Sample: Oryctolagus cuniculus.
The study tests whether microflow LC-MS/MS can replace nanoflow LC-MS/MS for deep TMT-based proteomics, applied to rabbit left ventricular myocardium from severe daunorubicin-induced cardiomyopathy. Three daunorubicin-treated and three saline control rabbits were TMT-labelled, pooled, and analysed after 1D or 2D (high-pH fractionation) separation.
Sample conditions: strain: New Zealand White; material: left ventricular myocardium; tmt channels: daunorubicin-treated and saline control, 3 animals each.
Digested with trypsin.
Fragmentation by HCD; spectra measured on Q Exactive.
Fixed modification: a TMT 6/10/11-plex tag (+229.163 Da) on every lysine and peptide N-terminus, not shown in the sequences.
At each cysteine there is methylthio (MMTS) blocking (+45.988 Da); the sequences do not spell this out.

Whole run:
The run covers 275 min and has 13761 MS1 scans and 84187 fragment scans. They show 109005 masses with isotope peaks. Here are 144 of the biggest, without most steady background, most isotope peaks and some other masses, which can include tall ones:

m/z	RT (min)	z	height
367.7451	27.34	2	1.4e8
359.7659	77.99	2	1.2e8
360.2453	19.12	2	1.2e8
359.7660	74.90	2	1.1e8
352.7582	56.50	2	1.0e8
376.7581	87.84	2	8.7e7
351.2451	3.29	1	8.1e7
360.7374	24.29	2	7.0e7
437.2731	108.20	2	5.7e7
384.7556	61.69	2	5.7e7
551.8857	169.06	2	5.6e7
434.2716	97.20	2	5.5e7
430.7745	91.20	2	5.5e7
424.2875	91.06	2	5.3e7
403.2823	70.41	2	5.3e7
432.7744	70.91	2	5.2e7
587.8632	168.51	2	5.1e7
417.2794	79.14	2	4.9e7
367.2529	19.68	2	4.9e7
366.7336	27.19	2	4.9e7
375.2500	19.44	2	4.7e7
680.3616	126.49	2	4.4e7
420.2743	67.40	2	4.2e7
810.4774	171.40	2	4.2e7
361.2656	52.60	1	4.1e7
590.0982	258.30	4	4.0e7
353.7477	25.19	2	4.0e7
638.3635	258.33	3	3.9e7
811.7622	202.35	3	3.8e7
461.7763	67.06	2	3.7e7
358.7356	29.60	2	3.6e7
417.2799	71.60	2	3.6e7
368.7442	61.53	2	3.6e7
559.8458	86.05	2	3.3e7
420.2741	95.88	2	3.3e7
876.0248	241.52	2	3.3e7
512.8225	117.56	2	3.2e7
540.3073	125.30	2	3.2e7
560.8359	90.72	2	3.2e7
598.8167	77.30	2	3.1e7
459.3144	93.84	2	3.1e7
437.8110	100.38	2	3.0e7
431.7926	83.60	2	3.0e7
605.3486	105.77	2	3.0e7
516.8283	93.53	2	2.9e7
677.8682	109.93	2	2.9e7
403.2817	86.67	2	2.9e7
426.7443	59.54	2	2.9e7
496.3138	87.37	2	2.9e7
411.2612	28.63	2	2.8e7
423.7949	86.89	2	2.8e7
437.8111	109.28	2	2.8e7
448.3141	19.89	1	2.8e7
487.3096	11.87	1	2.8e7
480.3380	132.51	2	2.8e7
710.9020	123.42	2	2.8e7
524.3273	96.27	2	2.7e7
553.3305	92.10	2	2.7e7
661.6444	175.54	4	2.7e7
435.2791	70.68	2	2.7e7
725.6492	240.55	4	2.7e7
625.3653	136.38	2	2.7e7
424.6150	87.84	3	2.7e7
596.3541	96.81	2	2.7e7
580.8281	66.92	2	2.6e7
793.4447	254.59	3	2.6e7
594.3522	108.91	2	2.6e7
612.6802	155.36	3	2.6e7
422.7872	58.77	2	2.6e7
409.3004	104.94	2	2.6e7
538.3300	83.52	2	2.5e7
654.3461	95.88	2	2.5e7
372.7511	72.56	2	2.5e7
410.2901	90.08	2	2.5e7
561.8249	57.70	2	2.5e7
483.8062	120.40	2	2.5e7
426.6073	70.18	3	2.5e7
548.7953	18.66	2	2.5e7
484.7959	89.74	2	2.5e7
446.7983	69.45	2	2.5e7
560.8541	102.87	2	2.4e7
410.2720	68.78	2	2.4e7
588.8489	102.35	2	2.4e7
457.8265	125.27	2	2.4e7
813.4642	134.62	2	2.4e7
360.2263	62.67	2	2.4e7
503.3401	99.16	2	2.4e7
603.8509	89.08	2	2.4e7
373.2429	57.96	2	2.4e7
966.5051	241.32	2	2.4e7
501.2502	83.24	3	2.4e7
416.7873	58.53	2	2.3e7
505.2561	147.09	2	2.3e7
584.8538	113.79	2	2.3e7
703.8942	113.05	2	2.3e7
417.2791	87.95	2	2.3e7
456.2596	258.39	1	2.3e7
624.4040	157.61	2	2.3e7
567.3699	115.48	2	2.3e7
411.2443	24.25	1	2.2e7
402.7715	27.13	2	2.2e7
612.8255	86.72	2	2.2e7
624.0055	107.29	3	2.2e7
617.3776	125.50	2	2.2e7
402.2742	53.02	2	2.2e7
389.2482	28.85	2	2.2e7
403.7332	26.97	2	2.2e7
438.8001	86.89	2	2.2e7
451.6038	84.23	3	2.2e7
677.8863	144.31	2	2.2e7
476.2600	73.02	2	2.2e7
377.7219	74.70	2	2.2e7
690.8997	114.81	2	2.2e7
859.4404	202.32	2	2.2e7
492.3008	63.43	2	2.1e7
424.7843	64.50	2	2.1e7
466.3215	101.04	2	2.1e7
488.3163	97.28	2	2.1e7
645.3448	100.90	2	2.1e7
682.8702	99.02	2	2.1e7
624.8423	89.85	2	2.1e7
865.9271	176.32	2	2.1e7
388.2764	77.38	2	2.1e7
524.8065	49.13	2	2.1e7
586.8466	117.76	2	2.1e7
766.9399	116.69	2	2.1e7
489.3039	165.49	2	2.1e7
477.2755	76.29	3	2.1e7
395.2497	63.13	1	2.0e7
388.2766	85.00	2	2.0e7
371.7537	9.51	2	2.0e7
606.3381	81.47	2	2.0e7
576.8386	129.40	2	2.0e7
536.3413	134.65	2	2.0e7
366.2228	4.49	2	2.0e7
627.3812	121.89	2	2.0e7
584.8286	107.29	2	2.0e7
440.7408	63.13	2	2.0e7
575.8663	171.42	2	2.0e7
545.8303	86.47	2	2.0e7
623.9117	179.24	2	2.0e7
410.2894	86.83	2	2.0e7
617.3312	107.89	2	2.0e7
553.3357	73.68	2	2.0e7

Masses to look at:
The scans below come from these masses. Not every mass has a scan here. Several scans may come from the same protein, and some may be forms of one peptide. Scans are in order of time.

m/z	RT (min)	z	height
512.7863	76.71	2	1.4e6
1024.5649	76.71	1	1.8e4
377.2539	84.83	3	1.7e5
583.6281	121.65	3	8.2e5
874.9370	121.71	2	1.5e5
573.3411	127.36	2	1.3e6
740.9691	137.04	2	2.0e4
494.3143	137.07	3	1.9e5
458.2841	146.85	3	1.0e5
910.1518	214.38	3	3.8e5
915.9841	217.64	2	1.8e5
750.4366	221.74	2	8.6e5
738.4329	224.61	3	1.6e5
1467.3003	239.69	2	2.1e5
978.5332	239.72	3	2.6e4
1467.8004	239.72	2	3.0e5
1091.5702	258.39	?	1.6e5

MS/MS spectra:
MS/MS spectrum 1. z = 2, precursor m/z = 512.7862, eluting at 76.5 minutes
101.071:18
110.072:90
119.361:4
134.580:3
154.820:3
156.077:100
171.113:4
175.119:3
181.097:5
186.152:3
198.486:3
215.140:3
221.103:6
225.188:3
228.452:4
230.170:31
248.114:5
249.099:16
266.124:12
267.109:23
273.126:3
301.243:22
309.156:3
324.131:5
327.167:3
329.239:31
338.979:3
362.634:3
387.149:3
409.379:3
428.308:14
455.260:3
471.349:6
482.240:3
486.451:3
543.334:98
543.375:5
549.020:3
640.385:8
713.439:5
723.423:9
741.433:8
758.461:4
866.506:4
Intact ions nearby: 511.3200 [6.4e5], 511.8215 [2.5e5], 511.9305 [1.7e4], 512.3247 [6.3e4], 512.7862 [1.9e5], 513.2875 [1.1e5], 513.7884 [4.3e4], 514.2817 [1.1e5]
Putative IDs:
- VVDPTQH (prob. 99%)
Assignments: 156.077 -> y1, 543.334 -> b3, 110.072 -> imm. H, 230.170 -> cleaved tag, 329.239 -> b1, 267.109 -> y2-NH3, 301.243 -> a1, 101.071 -> imm. Q, 428.308 -> b2, 266.124 -> y2-H2O, 723.423 -> b5-H2O, 640.385 -> b4, 741.433 -> b5, 713.439 -> a5, 327.167 -> PTQ internal, 482.240 -> y4, 309.156 -> PTQ-H2O internal

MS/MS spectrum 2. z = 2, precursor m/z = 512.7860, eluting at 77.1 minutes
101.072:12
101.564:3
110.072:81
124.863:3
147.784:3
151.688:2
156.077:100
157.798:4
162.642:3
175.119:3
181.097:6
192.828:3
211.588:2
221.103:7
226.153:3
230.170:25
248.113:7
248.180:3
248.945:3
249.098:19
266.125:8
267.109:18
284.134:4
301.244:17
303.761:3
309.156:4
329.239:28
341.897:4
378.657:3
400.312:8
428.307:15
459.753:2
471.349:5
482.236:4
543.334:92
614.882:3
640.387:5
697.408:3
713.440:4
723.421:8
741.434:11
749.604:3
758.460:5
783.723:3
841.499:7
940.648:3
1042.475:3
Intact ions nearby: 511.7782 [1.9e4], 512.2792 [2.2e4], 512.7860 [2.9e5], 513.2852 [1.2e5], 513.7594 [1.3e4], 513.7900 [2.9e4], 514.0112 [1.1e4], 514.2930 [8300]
The same precursor as scan 1. Shared peaks include scan 1's b1, b2, b3, b4, b5, y1 and y4.
Putative IDs:
- VVDPTQH (prob. 99%)
Assignments: 156.077 -> y1, 543.334 -> b3, 110.072 -> imm. H, 329.239 -> b1, 230.170 -> cleaved tag, 267.109 -> y2-NH3, 301.244 -> a1, 428.307 -> b2, 101.072 -> imm. Q, 741.434 -> b5, 266.125 -> y2-H2O, 400.312 -> a2, 723.421 -> b5-H2O, 640.387 -> b4, 713.440 -> a5, 482.236 -> y4, 284.134 -> y2

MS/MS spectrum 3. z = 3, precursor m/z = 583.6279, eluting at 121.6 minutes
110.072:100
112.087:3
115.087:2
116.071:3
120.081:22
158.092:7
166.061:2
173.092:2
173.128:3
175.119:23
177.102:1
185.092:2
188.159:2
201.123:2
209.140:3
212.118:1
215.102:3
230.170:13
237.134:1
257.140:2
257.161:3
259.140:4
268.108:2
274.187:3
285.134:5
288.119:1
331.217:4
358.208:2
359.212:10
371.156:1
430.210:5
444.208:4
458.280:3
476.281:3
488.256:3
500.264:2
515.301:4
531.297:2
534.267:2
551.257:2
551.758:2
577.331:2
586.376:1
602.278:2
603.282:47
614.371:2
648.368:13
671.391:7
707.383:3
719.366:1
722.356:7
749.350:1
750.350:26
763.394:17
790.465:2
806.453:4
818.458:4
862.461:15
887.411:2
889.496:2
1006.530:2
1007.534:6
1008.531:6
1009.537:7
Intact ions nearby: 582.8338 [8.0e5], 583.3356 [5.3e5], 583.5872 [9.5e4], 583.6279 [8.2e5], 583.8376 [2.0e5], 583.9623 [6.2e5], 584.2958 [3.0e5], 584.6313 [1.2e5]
Putative IDs:
- EEDFHVDATTTVR (prob. 99%)
Assignments: 110.072 -> imm. H, 603.282 -> b3, 750.350 -> b4, 175.119 -> y1, 120.081 -> imm. F, 763.394 -> y7, 862.461 -> y8, 230.170 -> cleaved tag, 648.368 -> y6, 359.212 -> b1, 722.356 -> a4, 158.092 -> y1-NH3, 285.134 -> FH internal, 444.208 -> b5++, 331.217 -> a1, 488.256 -> b2, 257.161 -> y2-NH3, 274.187 -> y2, 209.140 -> HV-CO internal, 476.281 -> y4, 112.087 -> imm. R-NH3, 173.128 -> TV-CO internal, 215.102 -> VD internal, 358.208 -> y3-NH3, 551.758 -> b7++ 13C, 551.257 -> b7++, 577.331 -> y5, 173.092 -> AT internal, 201.123 -> TV internal, 257.140 -> FH-CO internal, 500.264 -> y9++, 887.411 -> b5, 237.134 -> HV internal, 288.119 -> DAT internal

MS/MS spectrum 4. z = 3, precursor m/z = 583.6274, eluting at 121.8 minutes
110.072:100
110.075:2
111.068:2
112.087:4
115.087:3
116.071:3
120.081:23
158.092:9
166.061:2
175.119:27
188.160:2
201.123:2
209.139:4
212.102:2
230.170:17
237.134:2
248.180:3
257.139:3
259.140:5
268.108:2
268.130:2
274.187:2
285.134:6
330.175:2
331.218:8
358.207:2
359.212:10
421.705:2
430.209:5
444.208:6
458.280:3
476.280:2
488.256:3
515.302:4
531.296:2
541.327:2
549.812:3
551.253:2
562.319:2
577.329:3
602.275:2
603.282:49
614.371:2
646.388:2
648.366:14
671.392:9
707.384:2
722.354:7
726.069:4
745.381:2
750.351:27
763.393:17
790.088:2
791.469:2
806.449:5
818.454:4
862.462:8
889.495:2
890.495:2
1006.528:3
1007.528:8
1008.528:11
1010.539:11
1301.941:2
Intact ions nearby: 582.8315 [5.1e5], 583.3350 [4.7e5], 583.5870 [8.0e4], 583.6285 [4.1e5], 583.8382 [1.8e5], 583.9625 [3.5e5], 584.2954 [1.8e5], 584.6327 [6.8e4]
Same precursor as scan 3 and at about the same time. The peaks in common include scan 3's b7++, y1, y2, y4, y5, y6, y7 and y8.
Putative IDs:
- EEDFHVDATTTVR (prob. 99%)
Assignments: 110.072 -> imm. H, 603.282 -> b3, 750.351 -> b4, 175.119 -> y1, 120.081 -> imm. F, 763.393 -> y7, 230.170 -> cleaved tag, 648.366 -> y6, 359.212 -> b1, 158.092 -> y1-NH3, 862.462 -> y8, 331.218 -> a1, 722.354 -> a4, 444.208 -> b5++, 285.134 -> FH internal, 209.139 -> HV-CO internal, 112.087 -> imm. R-NH3, 577.329 -> y5, 257.139 -> FH-CO internal, 488.256 -> b2, 201.123 -> TV internal, 551.253 -> b7++, 745.381 -> y7-H2O, 358.207 -> y3-NH3, 274.187 -> y2, 476.280 -> y4, 237.134 -> HV internal

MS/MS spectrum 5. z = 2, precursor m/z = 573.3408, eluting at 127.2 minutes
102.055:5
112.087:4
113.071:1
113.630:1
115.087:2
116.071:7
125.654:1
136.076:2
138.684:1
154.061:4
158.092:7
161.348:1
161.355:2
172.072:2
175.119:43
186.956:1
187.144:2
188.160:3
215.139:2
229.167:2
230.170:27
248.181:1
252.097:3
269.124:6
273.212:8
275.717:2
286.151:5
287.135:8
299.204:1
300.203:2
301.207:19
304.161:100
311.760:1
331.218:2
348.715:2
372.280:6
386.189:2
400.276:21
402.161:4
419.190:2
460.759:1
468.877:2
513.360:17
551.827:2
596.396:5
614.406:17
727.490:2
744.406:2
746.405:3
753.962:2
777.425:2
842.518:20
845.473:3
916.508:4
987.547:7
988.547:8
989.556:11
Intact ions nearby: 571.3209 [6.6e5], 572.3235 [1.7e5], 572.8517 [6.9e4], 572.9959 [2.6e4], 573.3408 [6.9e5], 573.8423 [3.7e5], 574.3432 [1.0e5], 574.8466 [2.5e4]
Putative IDs:
- AVLTIDER (prob. 99%)
Assignments: 304.161 -> y2, 175.119 -> y1, 230.170 -> cleaved tag, 400.276 -> b2, 842.518 -> b6, 301.207 -> b1, 513.360 -> b3, 614.406 -> b4, 273.212 -> a1, 287.135 -> y2-NH3, 158.092 -> y1-NH3, 372.280 -> a2, 286.151 -> y2-H2O, 596.396 -> b4-H2O, 102.055 -> imm. E, 112.087 -> imm. R-NH3, 402.161 -> y3-NH3, 845.473 -> y7, 746.405 -> y6, 727.490 -> b5, 215.139 -> LT internal, 187.144 -> LT-CO internal, 419.190 -> y3

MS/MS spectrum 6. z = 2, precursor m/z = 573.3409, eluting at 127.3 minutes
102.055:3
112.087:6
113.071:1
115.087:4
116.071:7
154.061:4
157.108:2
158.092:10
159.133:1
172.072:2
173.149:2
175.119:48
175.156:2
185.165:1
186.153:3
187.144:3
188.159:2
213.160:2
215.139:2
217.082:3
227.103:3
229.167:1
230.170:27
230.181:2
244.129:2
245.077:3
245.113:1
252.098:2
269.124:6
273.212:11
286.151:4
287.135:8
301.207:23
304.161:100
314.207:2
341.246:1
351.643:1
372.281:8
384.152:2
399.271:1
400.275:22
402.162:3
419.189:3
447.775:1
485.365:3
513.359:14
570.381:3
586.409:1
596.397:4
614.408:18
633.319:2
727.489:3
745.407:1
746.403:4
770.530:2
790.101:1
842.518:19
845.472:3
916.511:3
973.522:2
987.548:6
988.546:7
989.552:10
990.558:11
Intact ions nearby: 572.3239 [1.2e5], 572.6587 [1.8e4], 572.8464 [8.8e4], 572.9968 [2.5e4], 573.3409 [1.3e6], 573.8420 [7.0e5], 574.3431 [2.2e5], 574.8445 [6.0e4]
The same precursor as scan 5 and at about the same time. Shared peaks include that scan's b4, b5, b6, y1, y2, y3, y6 and y7.
Putative IDs:
- AVLTIDER (prob. 99%)
Assignments: 304.161 -> y2, 175.119 -> y1, 230.170 -> cleaved tag, 301.207 -> b1, 400.275 -> b2, 842.518 -> b6, 614.408 -> b4, 513.359 -> b3, 273.212 -> a1, 158.092 -> y1-NH3, 372.281 -> a2, 287.135 -> y2-NH3, 112.087 -> imm. R-NH3, 596.397 -> b4-H2O, 746.403 -> y6, 286.151 -> y2-H2O, 485.365 -> a3, 419.189 -> y3, 102.055 -> imm. E, 845.472 -> y7, 727.489 -> b5, 187.144 -> LT-CO internal, 402.162 -> y3-NH3, 245.077 -> DE internal, 217.082 -> DE-CO internal, 157.108 -> y1-H2O, 215.139 -> LT internal, 633.319 -> y5, 213.160 -> VL internal, 314.207 -> VLT internal, 185.165 -> VL-CO internal, 586.409 -> a4

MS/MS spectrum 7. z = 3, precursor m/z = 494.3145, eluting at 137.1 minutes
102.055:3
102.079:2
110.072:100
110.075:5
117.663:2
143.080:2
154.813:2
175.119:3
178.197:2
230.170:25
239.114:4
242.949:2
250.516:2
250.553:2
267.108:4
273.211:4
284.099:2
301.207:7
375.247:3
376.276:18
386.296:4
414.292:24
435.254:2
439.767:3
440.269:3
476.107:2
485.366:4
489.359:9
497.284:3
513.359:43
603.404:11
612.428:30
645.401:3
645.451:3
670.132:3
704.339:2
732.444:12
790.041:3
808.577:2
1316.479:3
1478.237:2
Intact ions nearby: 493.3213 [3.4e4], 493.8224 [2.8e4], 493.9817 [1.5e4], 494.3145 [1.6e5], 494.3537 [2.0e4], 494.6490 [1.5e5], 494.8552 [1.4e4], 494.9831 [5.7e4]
Putative IDs:
- ALVVHENLK (prob. 99%)
Assignments: 110.072 -> imm. H, 513.359 -> b3, 612.428 -> b4, 230.170 -> cleaved tag, 414.292 -> b2, 376.276 -> y1, 732.444 -> y4, 603.404 -> y3, 489.359 -> y2, 301.207 -> b1, 485.366 -> a3, 239.114 -> HE-CO internal, 386.296 -> a2, 273.211 -> a1, 267.108 -> HE internal, 102.055 -> imm. E, 440.269 -> b6++ 13C, 439.767 -> b6++, 375.247 -> b5++, 435.254 -> y5++

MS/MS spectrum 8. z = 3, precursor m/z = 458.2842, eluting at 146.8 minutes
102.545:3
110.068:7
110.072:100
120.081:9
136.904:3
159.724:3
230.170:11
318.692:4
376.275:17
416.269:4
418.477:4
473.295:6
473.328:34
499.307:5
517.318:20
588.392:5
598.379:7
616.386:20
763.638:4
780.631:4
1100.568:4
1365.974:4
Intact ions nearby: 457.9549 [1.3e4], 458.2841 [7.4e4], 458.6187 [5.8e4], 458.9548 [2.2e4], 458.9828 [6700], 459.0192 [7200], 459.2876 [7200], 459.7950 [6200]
Putative IDs:
- SVTVHFPK (prob. 99%)
Assignments: 110.072 -> imm. H, 473.328 -> y2, 616.386 -> b4, 517.318 -> b3, 376.275 -> y1, 230.170 -> cleaved tag, 120.081 -> imm. F, 598.379 -> b4-H2O, 499.307 -> b3-H2O, 588.392 -> a4, 416.269 -> b2

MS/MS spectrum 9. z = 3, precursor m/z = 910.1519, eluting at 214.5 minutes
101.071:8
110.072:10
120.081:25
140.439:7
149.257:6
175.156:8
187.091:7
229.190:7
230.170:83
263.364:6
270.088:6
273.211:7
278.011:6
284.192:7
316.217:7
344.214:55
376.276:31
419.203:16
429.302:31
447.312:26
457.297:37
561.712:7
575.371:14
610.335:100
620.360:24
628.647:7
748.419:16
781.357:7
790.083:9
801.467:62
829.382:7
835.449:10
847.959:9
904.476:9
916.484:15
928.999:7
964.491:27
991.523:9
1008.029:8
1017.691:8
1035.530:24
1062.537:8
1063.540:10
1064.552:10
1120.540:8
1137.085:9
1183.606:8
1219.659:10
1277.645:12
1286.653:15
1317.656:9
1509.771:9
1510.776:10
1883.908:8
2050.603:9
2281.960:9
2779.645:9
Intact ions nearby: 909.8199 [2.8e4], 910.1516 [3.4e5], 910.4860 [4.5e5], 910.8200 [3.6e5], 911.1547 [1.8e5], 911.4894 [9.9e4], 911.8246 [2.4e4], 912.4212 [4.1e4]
Putative IDs:
- NLYQSEAFLVDFRDPEQAK (prob. 99%)
Assignments: 610.335 -> y8++, 230.170 -> cleaved tag, 801.467 -> y5, 344.214 -> b1, 457.297 -> b2, 429.302 -> a2, 376.276 -> y1, 964.491 -> b6, 447.312 -> y2, 120.081 -> imm. F, 1035.530 -> b7, 620.360 -> b3, 419.203 -> DFR internal, 748.419 -> b4, 916.484 -> y6, 575.371 -> y3, 1219.659 -> y8, 835.449 -> b5, 1510.776 -> b11 13C, 1317.656 -> y9-NH3, 904.476 -> precursor-NH3+++, 1509.771 -> b11, 101.071 -> imm. Q, 316.217 -> a1

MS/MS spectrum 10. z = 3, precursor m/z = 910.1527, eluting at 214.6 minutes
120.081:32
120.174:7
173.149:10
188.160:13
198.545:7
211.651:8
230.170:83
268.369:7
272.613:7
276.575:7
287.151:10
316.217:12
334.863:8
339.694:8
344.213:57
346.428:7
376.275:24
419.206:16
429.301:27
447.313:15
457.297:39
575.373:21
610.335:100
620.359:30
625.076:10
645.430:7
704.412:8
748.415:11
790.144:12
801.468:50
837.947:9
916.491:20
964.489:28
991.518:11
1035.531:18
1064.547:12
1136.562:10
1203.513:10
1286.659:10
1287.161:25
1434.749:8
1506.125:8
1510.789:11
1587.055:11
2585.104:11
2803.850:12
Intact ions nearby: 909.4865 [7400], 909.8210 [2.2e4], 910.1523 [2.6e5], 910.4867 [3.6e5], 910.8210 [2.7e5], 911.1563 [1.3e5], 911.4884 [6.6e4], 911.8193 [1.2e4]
The same precursor as scan 9 and at about the same time. Shared peaks include scan 9's b6, b7, y1, y2, y3, y5, y6 and y8++.
Putative IDs:
- NLYQSEAFLVDFRDPEQAK (prob. 99%)
Assignments: 610.335 -> y8++, 230.170 -> cleaved tag, 344.213 -> b1, 801.468 -> y5, 457.297 -> b2, 120.081 -> imm. F, 620.359 -> b3, 964.489 -> b6, 429.301 -> a2, 376.275 -> y1, 575.373 -> y3, 916.491 -> y6, 1035.531 -> b7, 419.206 -> DFR internal, 447.313 -> y2, 316.217 -> a1, 748.415 -> b4, 704.412 -> y4

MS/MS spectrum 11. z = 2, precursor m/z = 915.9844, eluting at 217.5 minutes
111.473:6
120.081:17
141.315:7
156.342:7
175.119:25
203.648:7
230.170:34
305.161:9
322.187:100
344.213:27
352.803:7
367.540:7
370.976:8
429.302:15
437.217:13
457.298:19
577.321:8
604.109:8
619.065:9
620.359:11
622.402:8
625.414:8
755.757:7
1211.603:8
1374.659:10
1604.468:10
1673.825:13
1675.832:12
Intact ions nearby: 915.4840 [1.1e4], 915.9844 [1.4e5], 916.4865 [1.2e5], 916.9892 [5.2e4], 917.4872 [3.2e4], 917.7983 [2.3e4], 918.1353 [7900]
Compared with scan 9, this peptide measures about 897.48 Da lighter. The peaks in common include scan 9's b1, b2 and b3. Moved by the same mass: that scan's y8 to 322.187 (y2 here).
Putative IDs:
- NLYQSEAFLVDFR (prob. 99%)
Assignments: 322.187 -> y2, 230.170 -> cleaved tag, 344.213 -> b1, 175.119 -> y1, 457.298 -> b2, 120.081 -> imm. F, 429.302 -> a2, 437.217 -> y3, 620.359 -> b3, 1374.659 -> y11, 305.161 -> y2-NH3, 1211.603 -> y10

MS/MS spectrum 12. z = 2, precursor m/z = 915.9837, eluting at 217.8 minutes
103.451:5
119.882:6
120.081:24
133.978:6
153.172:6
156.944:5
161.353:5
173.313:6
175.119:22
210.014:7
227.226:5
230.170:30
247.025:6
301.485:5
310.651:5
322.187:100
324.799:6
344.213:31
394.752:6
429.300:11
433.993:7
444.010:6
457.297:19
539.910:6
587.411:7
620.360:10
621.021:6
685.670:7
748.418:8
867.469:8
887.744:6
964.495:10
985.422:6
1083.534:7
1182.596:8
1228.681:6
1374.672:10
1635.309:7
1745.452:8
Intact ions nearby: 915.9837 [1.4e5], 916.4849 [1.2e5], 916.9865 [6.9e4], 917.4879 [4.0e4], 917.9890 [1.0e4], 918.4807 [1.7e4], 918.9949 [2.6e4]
The same precursor as scan 11 and at about the same time. The peaks in common include scan 11's b1, b2, b3, y1, y2 and y11.
Putative IDs:
- NLYQSEAFLVDFR (prob. 99%)
Assignments: 322.187 -> y2, 344.213 -> b1, 230.170 -> cleaved tag, 120.081 -> imm. F, 175.119 -> y1, 457.297 -> b2, 429.300 -> a2, 1374.672 -> y11, 964.495 -> b6, 620.360 -> b3, 748.418 -> b4, 1182.596 -> b8, 867.469 -> y7

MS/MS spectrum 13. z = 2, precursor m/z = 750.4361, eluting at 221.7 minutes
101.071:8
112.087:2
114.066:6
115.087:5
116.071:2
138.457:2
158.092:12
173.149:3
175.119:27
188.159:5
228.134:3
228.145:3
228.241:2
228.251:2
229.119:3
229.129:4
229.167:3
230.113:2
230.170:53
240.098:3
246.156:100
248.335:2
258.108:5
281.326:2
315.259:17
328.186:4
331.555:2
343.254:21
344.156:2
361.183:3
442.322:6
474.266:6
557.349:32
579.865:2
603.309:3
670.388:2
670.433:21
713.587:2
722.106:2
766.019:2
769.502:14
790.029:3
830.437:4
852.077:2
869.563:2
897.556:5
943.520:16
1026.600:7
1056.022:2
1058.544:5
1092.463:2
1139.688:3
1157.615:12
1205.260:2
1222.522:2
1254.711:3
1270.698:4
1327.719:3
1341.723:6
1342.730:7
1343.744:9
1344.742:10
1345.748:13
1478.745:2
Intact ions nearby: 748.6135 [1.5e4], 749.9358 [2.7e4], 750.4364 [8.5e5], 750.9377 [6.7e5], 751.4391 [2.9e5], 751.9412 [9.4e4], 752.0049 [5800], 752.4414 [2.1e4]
Putative IDs:
- IVDLVQELDAR (prob. 99%)
Assignments: 246.156 -> y2, 230.170 -> cleaved tag, 557.349 -> b3, 175.119 -> y1, 343.254 -> b1, 670.433 -> b4, 315.259 -> a1, 943.520 -> y8, 769.502 -> b5, 1157.615 -> y10, 158.092 -> y1-NH3, 101.071 -> imm. Q, 1026.600 -> b7, 442.322 -> b2, 474.266 -> y4, 897.556 -> b6, 1058.544 -> y9, 258.108 -> QE internal, 328.186 -> VDL internal, 229.129 -> y2-NH3, 830.437 -> y7, 228.134 -> VQ internal, 229.119 -> DL internal, 1139.688 -> b8, 1254.711 -> b9, 240.098 -> QE-H2O internal, 228.145 -> y2-H2O, 603.309 -> y5, 361.183 -> y3, 112.087 -> imm. R-NH3, 230.113 -> QE-CO internal, 869.563 -> a6, 344.156 -> y3-NH3

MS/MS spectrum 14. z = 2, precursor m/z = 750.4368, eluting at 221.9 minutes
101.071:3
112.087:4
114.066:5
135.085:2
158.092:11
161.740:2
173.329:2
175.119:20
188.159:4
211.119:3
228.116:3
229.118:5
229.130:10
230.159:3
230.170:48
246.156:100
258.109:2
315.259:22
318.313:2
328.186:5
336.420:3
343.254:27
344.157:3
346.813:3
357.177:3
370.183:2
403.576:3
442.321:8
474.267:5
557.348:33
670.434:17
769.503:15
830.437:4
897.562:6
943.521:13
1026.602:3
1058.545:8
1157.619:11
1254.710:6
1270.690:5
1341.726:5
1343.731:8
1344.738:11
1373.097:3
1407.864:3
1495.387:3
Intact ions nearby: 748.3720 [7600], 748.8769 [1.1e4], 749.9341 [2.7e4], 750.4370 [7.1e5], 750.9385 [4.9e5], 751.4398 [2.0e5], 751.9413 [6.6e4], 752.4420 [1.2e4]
The same precursor as scan 13 and at about the same time. The peaks in common include scan 13's b9, y1, y2, y4, y7, y8, y9 and y10.
Putative IDs:
- IVDLVQELDAR (prob. 99%)
Assignments: 246.156 -> y2, 230.170 -> cleaved tag, 557.348 -> b3, 343.254 -> b1, 315.259 -> a1, 175.119 -> y1, 670.434 -> b4, 769.503 -> b5, 943.521 -> y8, 1157.619 -> y10, 158.092 -> y1-NH3, 229.130 -> y2-NH3, 442.321 -> b2, 1058.545 -> y9, 1254.710 -> b9, 897.562 -> b6, 474.267 -> y4, 229.118 -> DL internal, 328.186 -> VDL internal, 112.087 -> imm. R-NH3, 830.437 -> y7, 1026.602 -> b7, 101.071 -> imm. Q, 344.157 -> y3-NH3, 357.177 -> VQE internal, 258.109 -> QE internal

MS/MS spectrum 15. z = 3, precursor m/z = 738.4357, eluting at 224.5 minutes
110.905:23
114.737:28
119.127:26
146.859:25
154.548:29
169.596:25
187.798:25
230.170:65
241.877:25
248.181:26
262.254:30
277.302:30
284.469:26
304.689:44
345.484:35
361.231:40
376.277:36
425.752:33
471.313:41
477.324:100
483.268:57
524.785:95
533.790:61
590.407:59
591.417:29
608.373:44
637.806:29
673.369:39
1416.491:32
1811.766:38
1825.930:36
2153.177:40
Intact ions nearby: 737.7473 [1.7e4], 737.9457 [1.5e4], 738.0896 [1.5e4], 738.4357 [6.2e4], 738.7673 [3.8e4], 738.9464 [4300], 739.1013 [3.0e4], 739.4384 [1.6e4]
Putative IDs:
- LQHLEDTLTTELITK (prob. 99%)
Assignments: 477.324 -> y2, 524.785 -> b7-H2O++, 230.170 -> cleaved tag, 533.790 -> b7++, 590.407 -> y3, 483.268 -> b6++, 608.373 -> b3, 304.689 -> b3++, 471.313 -> b2, 361.231 -> b4++, 376.277 -> y1, 425.752 -> b5++

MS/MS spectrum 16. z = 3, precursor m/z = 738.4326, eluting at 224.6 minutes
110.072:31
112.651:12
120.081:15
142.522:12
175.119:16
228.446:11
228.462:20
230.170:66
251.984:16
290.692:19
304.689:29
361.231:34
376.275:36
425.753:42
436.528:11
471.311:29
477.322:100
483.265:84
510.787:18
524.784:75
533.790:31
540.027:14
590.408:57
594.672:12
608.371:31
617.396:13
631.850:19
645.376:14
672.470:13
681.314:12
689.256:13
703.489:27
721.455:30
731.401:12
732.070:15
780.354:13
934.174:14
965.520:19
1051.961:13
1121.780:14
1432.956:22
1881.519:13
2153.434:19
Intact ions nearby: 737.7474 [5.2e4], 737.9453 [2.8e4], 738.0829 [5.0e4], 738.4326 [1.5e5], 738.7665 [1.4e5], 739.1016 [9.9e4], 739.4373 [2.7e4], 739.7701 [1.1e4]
The same precursor as scan 15 and at about the same time. Shared peaks include that scan's b3++, b4++, b5++, b6++, b7++, y1, y2 and y3.
Putative IDs:
- LQHLEDTLTTELITK (prob. 99%)
Assignments: 477.322 -> y2, 483.265 -> b6++, 524.784 -> b7-H2O++, 230.170 -> cleaved tag, 590.408 -> y3, 425.753 -> b5++, 376.275 -> y1, 361.231 -> b4++, 608.371 -> b3, 533.790 -> b7++, 110.072 -> imm. H, 721.455 -> b4, 471.311 -> b2, 304.689 -> b3++, 703.489 -> y4, 965.520 -> b6, 631.850 -> b9-H2O++

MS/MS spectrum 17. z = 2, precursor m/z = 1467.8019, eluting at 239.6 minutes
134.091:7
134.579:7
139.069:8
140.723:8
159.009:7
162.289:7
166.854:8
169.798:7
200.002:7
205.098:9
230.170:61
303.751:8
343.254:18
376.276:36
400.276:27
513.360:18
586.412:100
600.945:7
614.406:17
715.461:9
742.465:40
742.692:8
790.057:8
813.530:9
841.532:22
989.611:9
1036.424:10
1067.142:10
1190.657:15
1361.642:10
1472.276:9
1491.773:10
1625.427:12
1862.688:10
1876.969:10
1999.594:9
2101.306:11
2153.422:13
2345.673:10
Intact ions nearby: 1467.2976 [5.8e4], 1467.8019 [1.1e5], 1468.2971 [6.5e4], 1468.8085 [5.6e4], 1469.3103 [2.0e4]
Putative IDs:
- LGITQVFSDNADLSGITEQEPLK with an M+1 precursor (prob. 90%)
Assignments: 586.412 -> y3, 230.170 -> cleaved tag, 742.465 -> b5, 376.276 -> y1, 400.276 -> b2, 841.532 -> b6, 513.360 -> b3, 343.254 -> b1, 614.406 -> b4, 1190.657 -> b9, 715.461 -> y4

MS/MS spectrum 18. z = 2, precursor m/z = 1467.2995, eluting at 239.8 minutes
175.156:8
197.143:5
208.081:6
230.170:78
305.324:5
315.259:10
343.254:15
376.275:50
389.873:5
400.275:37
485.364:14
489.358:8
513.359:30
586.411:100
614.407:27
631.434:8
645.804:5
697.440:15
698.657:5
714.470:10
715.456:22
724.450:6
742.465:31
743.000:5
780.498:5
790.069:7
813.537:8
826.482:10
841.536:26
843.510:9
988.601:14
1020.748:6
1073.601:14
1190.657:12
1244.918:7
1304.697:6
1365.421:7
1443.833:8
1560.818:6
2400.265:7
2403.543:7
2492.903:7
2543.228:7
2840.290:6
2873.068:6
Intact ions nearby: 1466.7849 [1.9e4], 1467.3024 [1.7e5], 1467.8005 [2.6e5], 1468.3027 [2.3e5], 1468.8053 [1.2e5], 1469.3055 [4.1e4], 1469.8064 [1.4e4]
Putative IDs:
- LGITQVFSDNADLSGITEQEPLK (prob. 99%)
Assignments: 586.411 -> y3, 230.170 -> cleaved tag, 376.275 -> y1, 400.275 -> b2, 742.465 -> b5, 513.359 -> b3, 614.407 -> b4, 841.536 -> b6, 715.456 -> y4, 697.440 -> y4-H2O, 343.254 -> b1, 1073.601 -> y7, 988.601 -> b7, 485.364 -> a3, 1190.657 -> b9, 315.259 -> a1, 826.482 -> y5-NH3, 714.470 -> a5, 843.510 -> y5, 1443.833 -> y11, 489.358 -> y2, 813.537 -> a6, 724.450 -> b5-H2O, 1304.697 -> b10

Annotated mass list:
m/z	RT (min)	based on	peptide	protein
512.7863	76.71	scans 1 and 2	VVDPTQH	Alpha-1-antiproteinase F (P23035)
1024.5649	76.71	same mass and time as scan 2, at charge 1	VVDPTQH	Alpha-1-antiproteinase F (P23035)
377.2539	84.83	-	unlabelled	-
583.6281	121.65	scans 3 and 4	EEDFHVDATTTVR	Alpha-1-antiproteinase F (P23035) (or a close relative)
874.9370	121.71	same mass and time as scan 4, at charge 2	EEDFHVDATTTVR	Alpha-1-antiproteinase F (P23035) (or a close relative)
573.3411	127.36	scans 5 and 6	AVLTIDER	Alpha-1-antiproteinase F (P23035)
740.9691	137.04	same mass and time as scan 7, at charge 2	ALVVHENLK	Alpha-1-antiproteinase F (P23035)
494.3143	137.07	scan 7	ALVVHENLK	Alpha-1-antiproteinase F (P23035)
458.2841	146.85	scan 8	SVTVHFPK	Alpha-1-antiproteinase F (P23035)
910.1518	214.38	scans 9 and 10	NLYQSEAFLVDFRDPEQAK	Alpha-1-antiproteinase F (P23035)
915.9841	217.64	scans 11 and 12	NLYQSEAFLVDFR	Alpha-1-antiproteinase F (P23035)
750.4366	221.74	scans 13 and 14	IVDLVQELDAR	Alpha-1-antiproteinase F (P23035)
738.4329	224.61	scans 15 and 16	LQHLEDTLTTELITK	Alpha-1-antiproteinase F (P23035)
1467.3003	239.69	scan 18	LGITQVFSDNADLSGITEQEPLK	Alpha-1-antiproteinase F (P23035)
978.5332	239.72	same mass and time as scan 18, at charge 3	LGITQVFSDNADLSGITEQEPLK	Alpha-1-antiproteinase F (P23035)
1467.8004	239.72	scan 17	LGITQVFSDNADLSGITEQEPLK with an M+1 precursor	Alpha-1-antiproteinase F (P23035)
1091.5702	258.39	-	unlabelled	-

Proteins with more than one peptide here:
- Scans 1, 2, 3, 4, 5, 6, 7, 8, 9, 10, 11, 12, 13, 14, 15, 16, 17 and 18: 10 peptides of Alpha-1-antiproteinase F (P23035). These scans cover residues 136-144, 155-173, 188-198, 224-236, 279-293, 302-309, 325-347, 355-362 and 407-413 of its 413 residues. 1 of the peptides could also come from a close relative.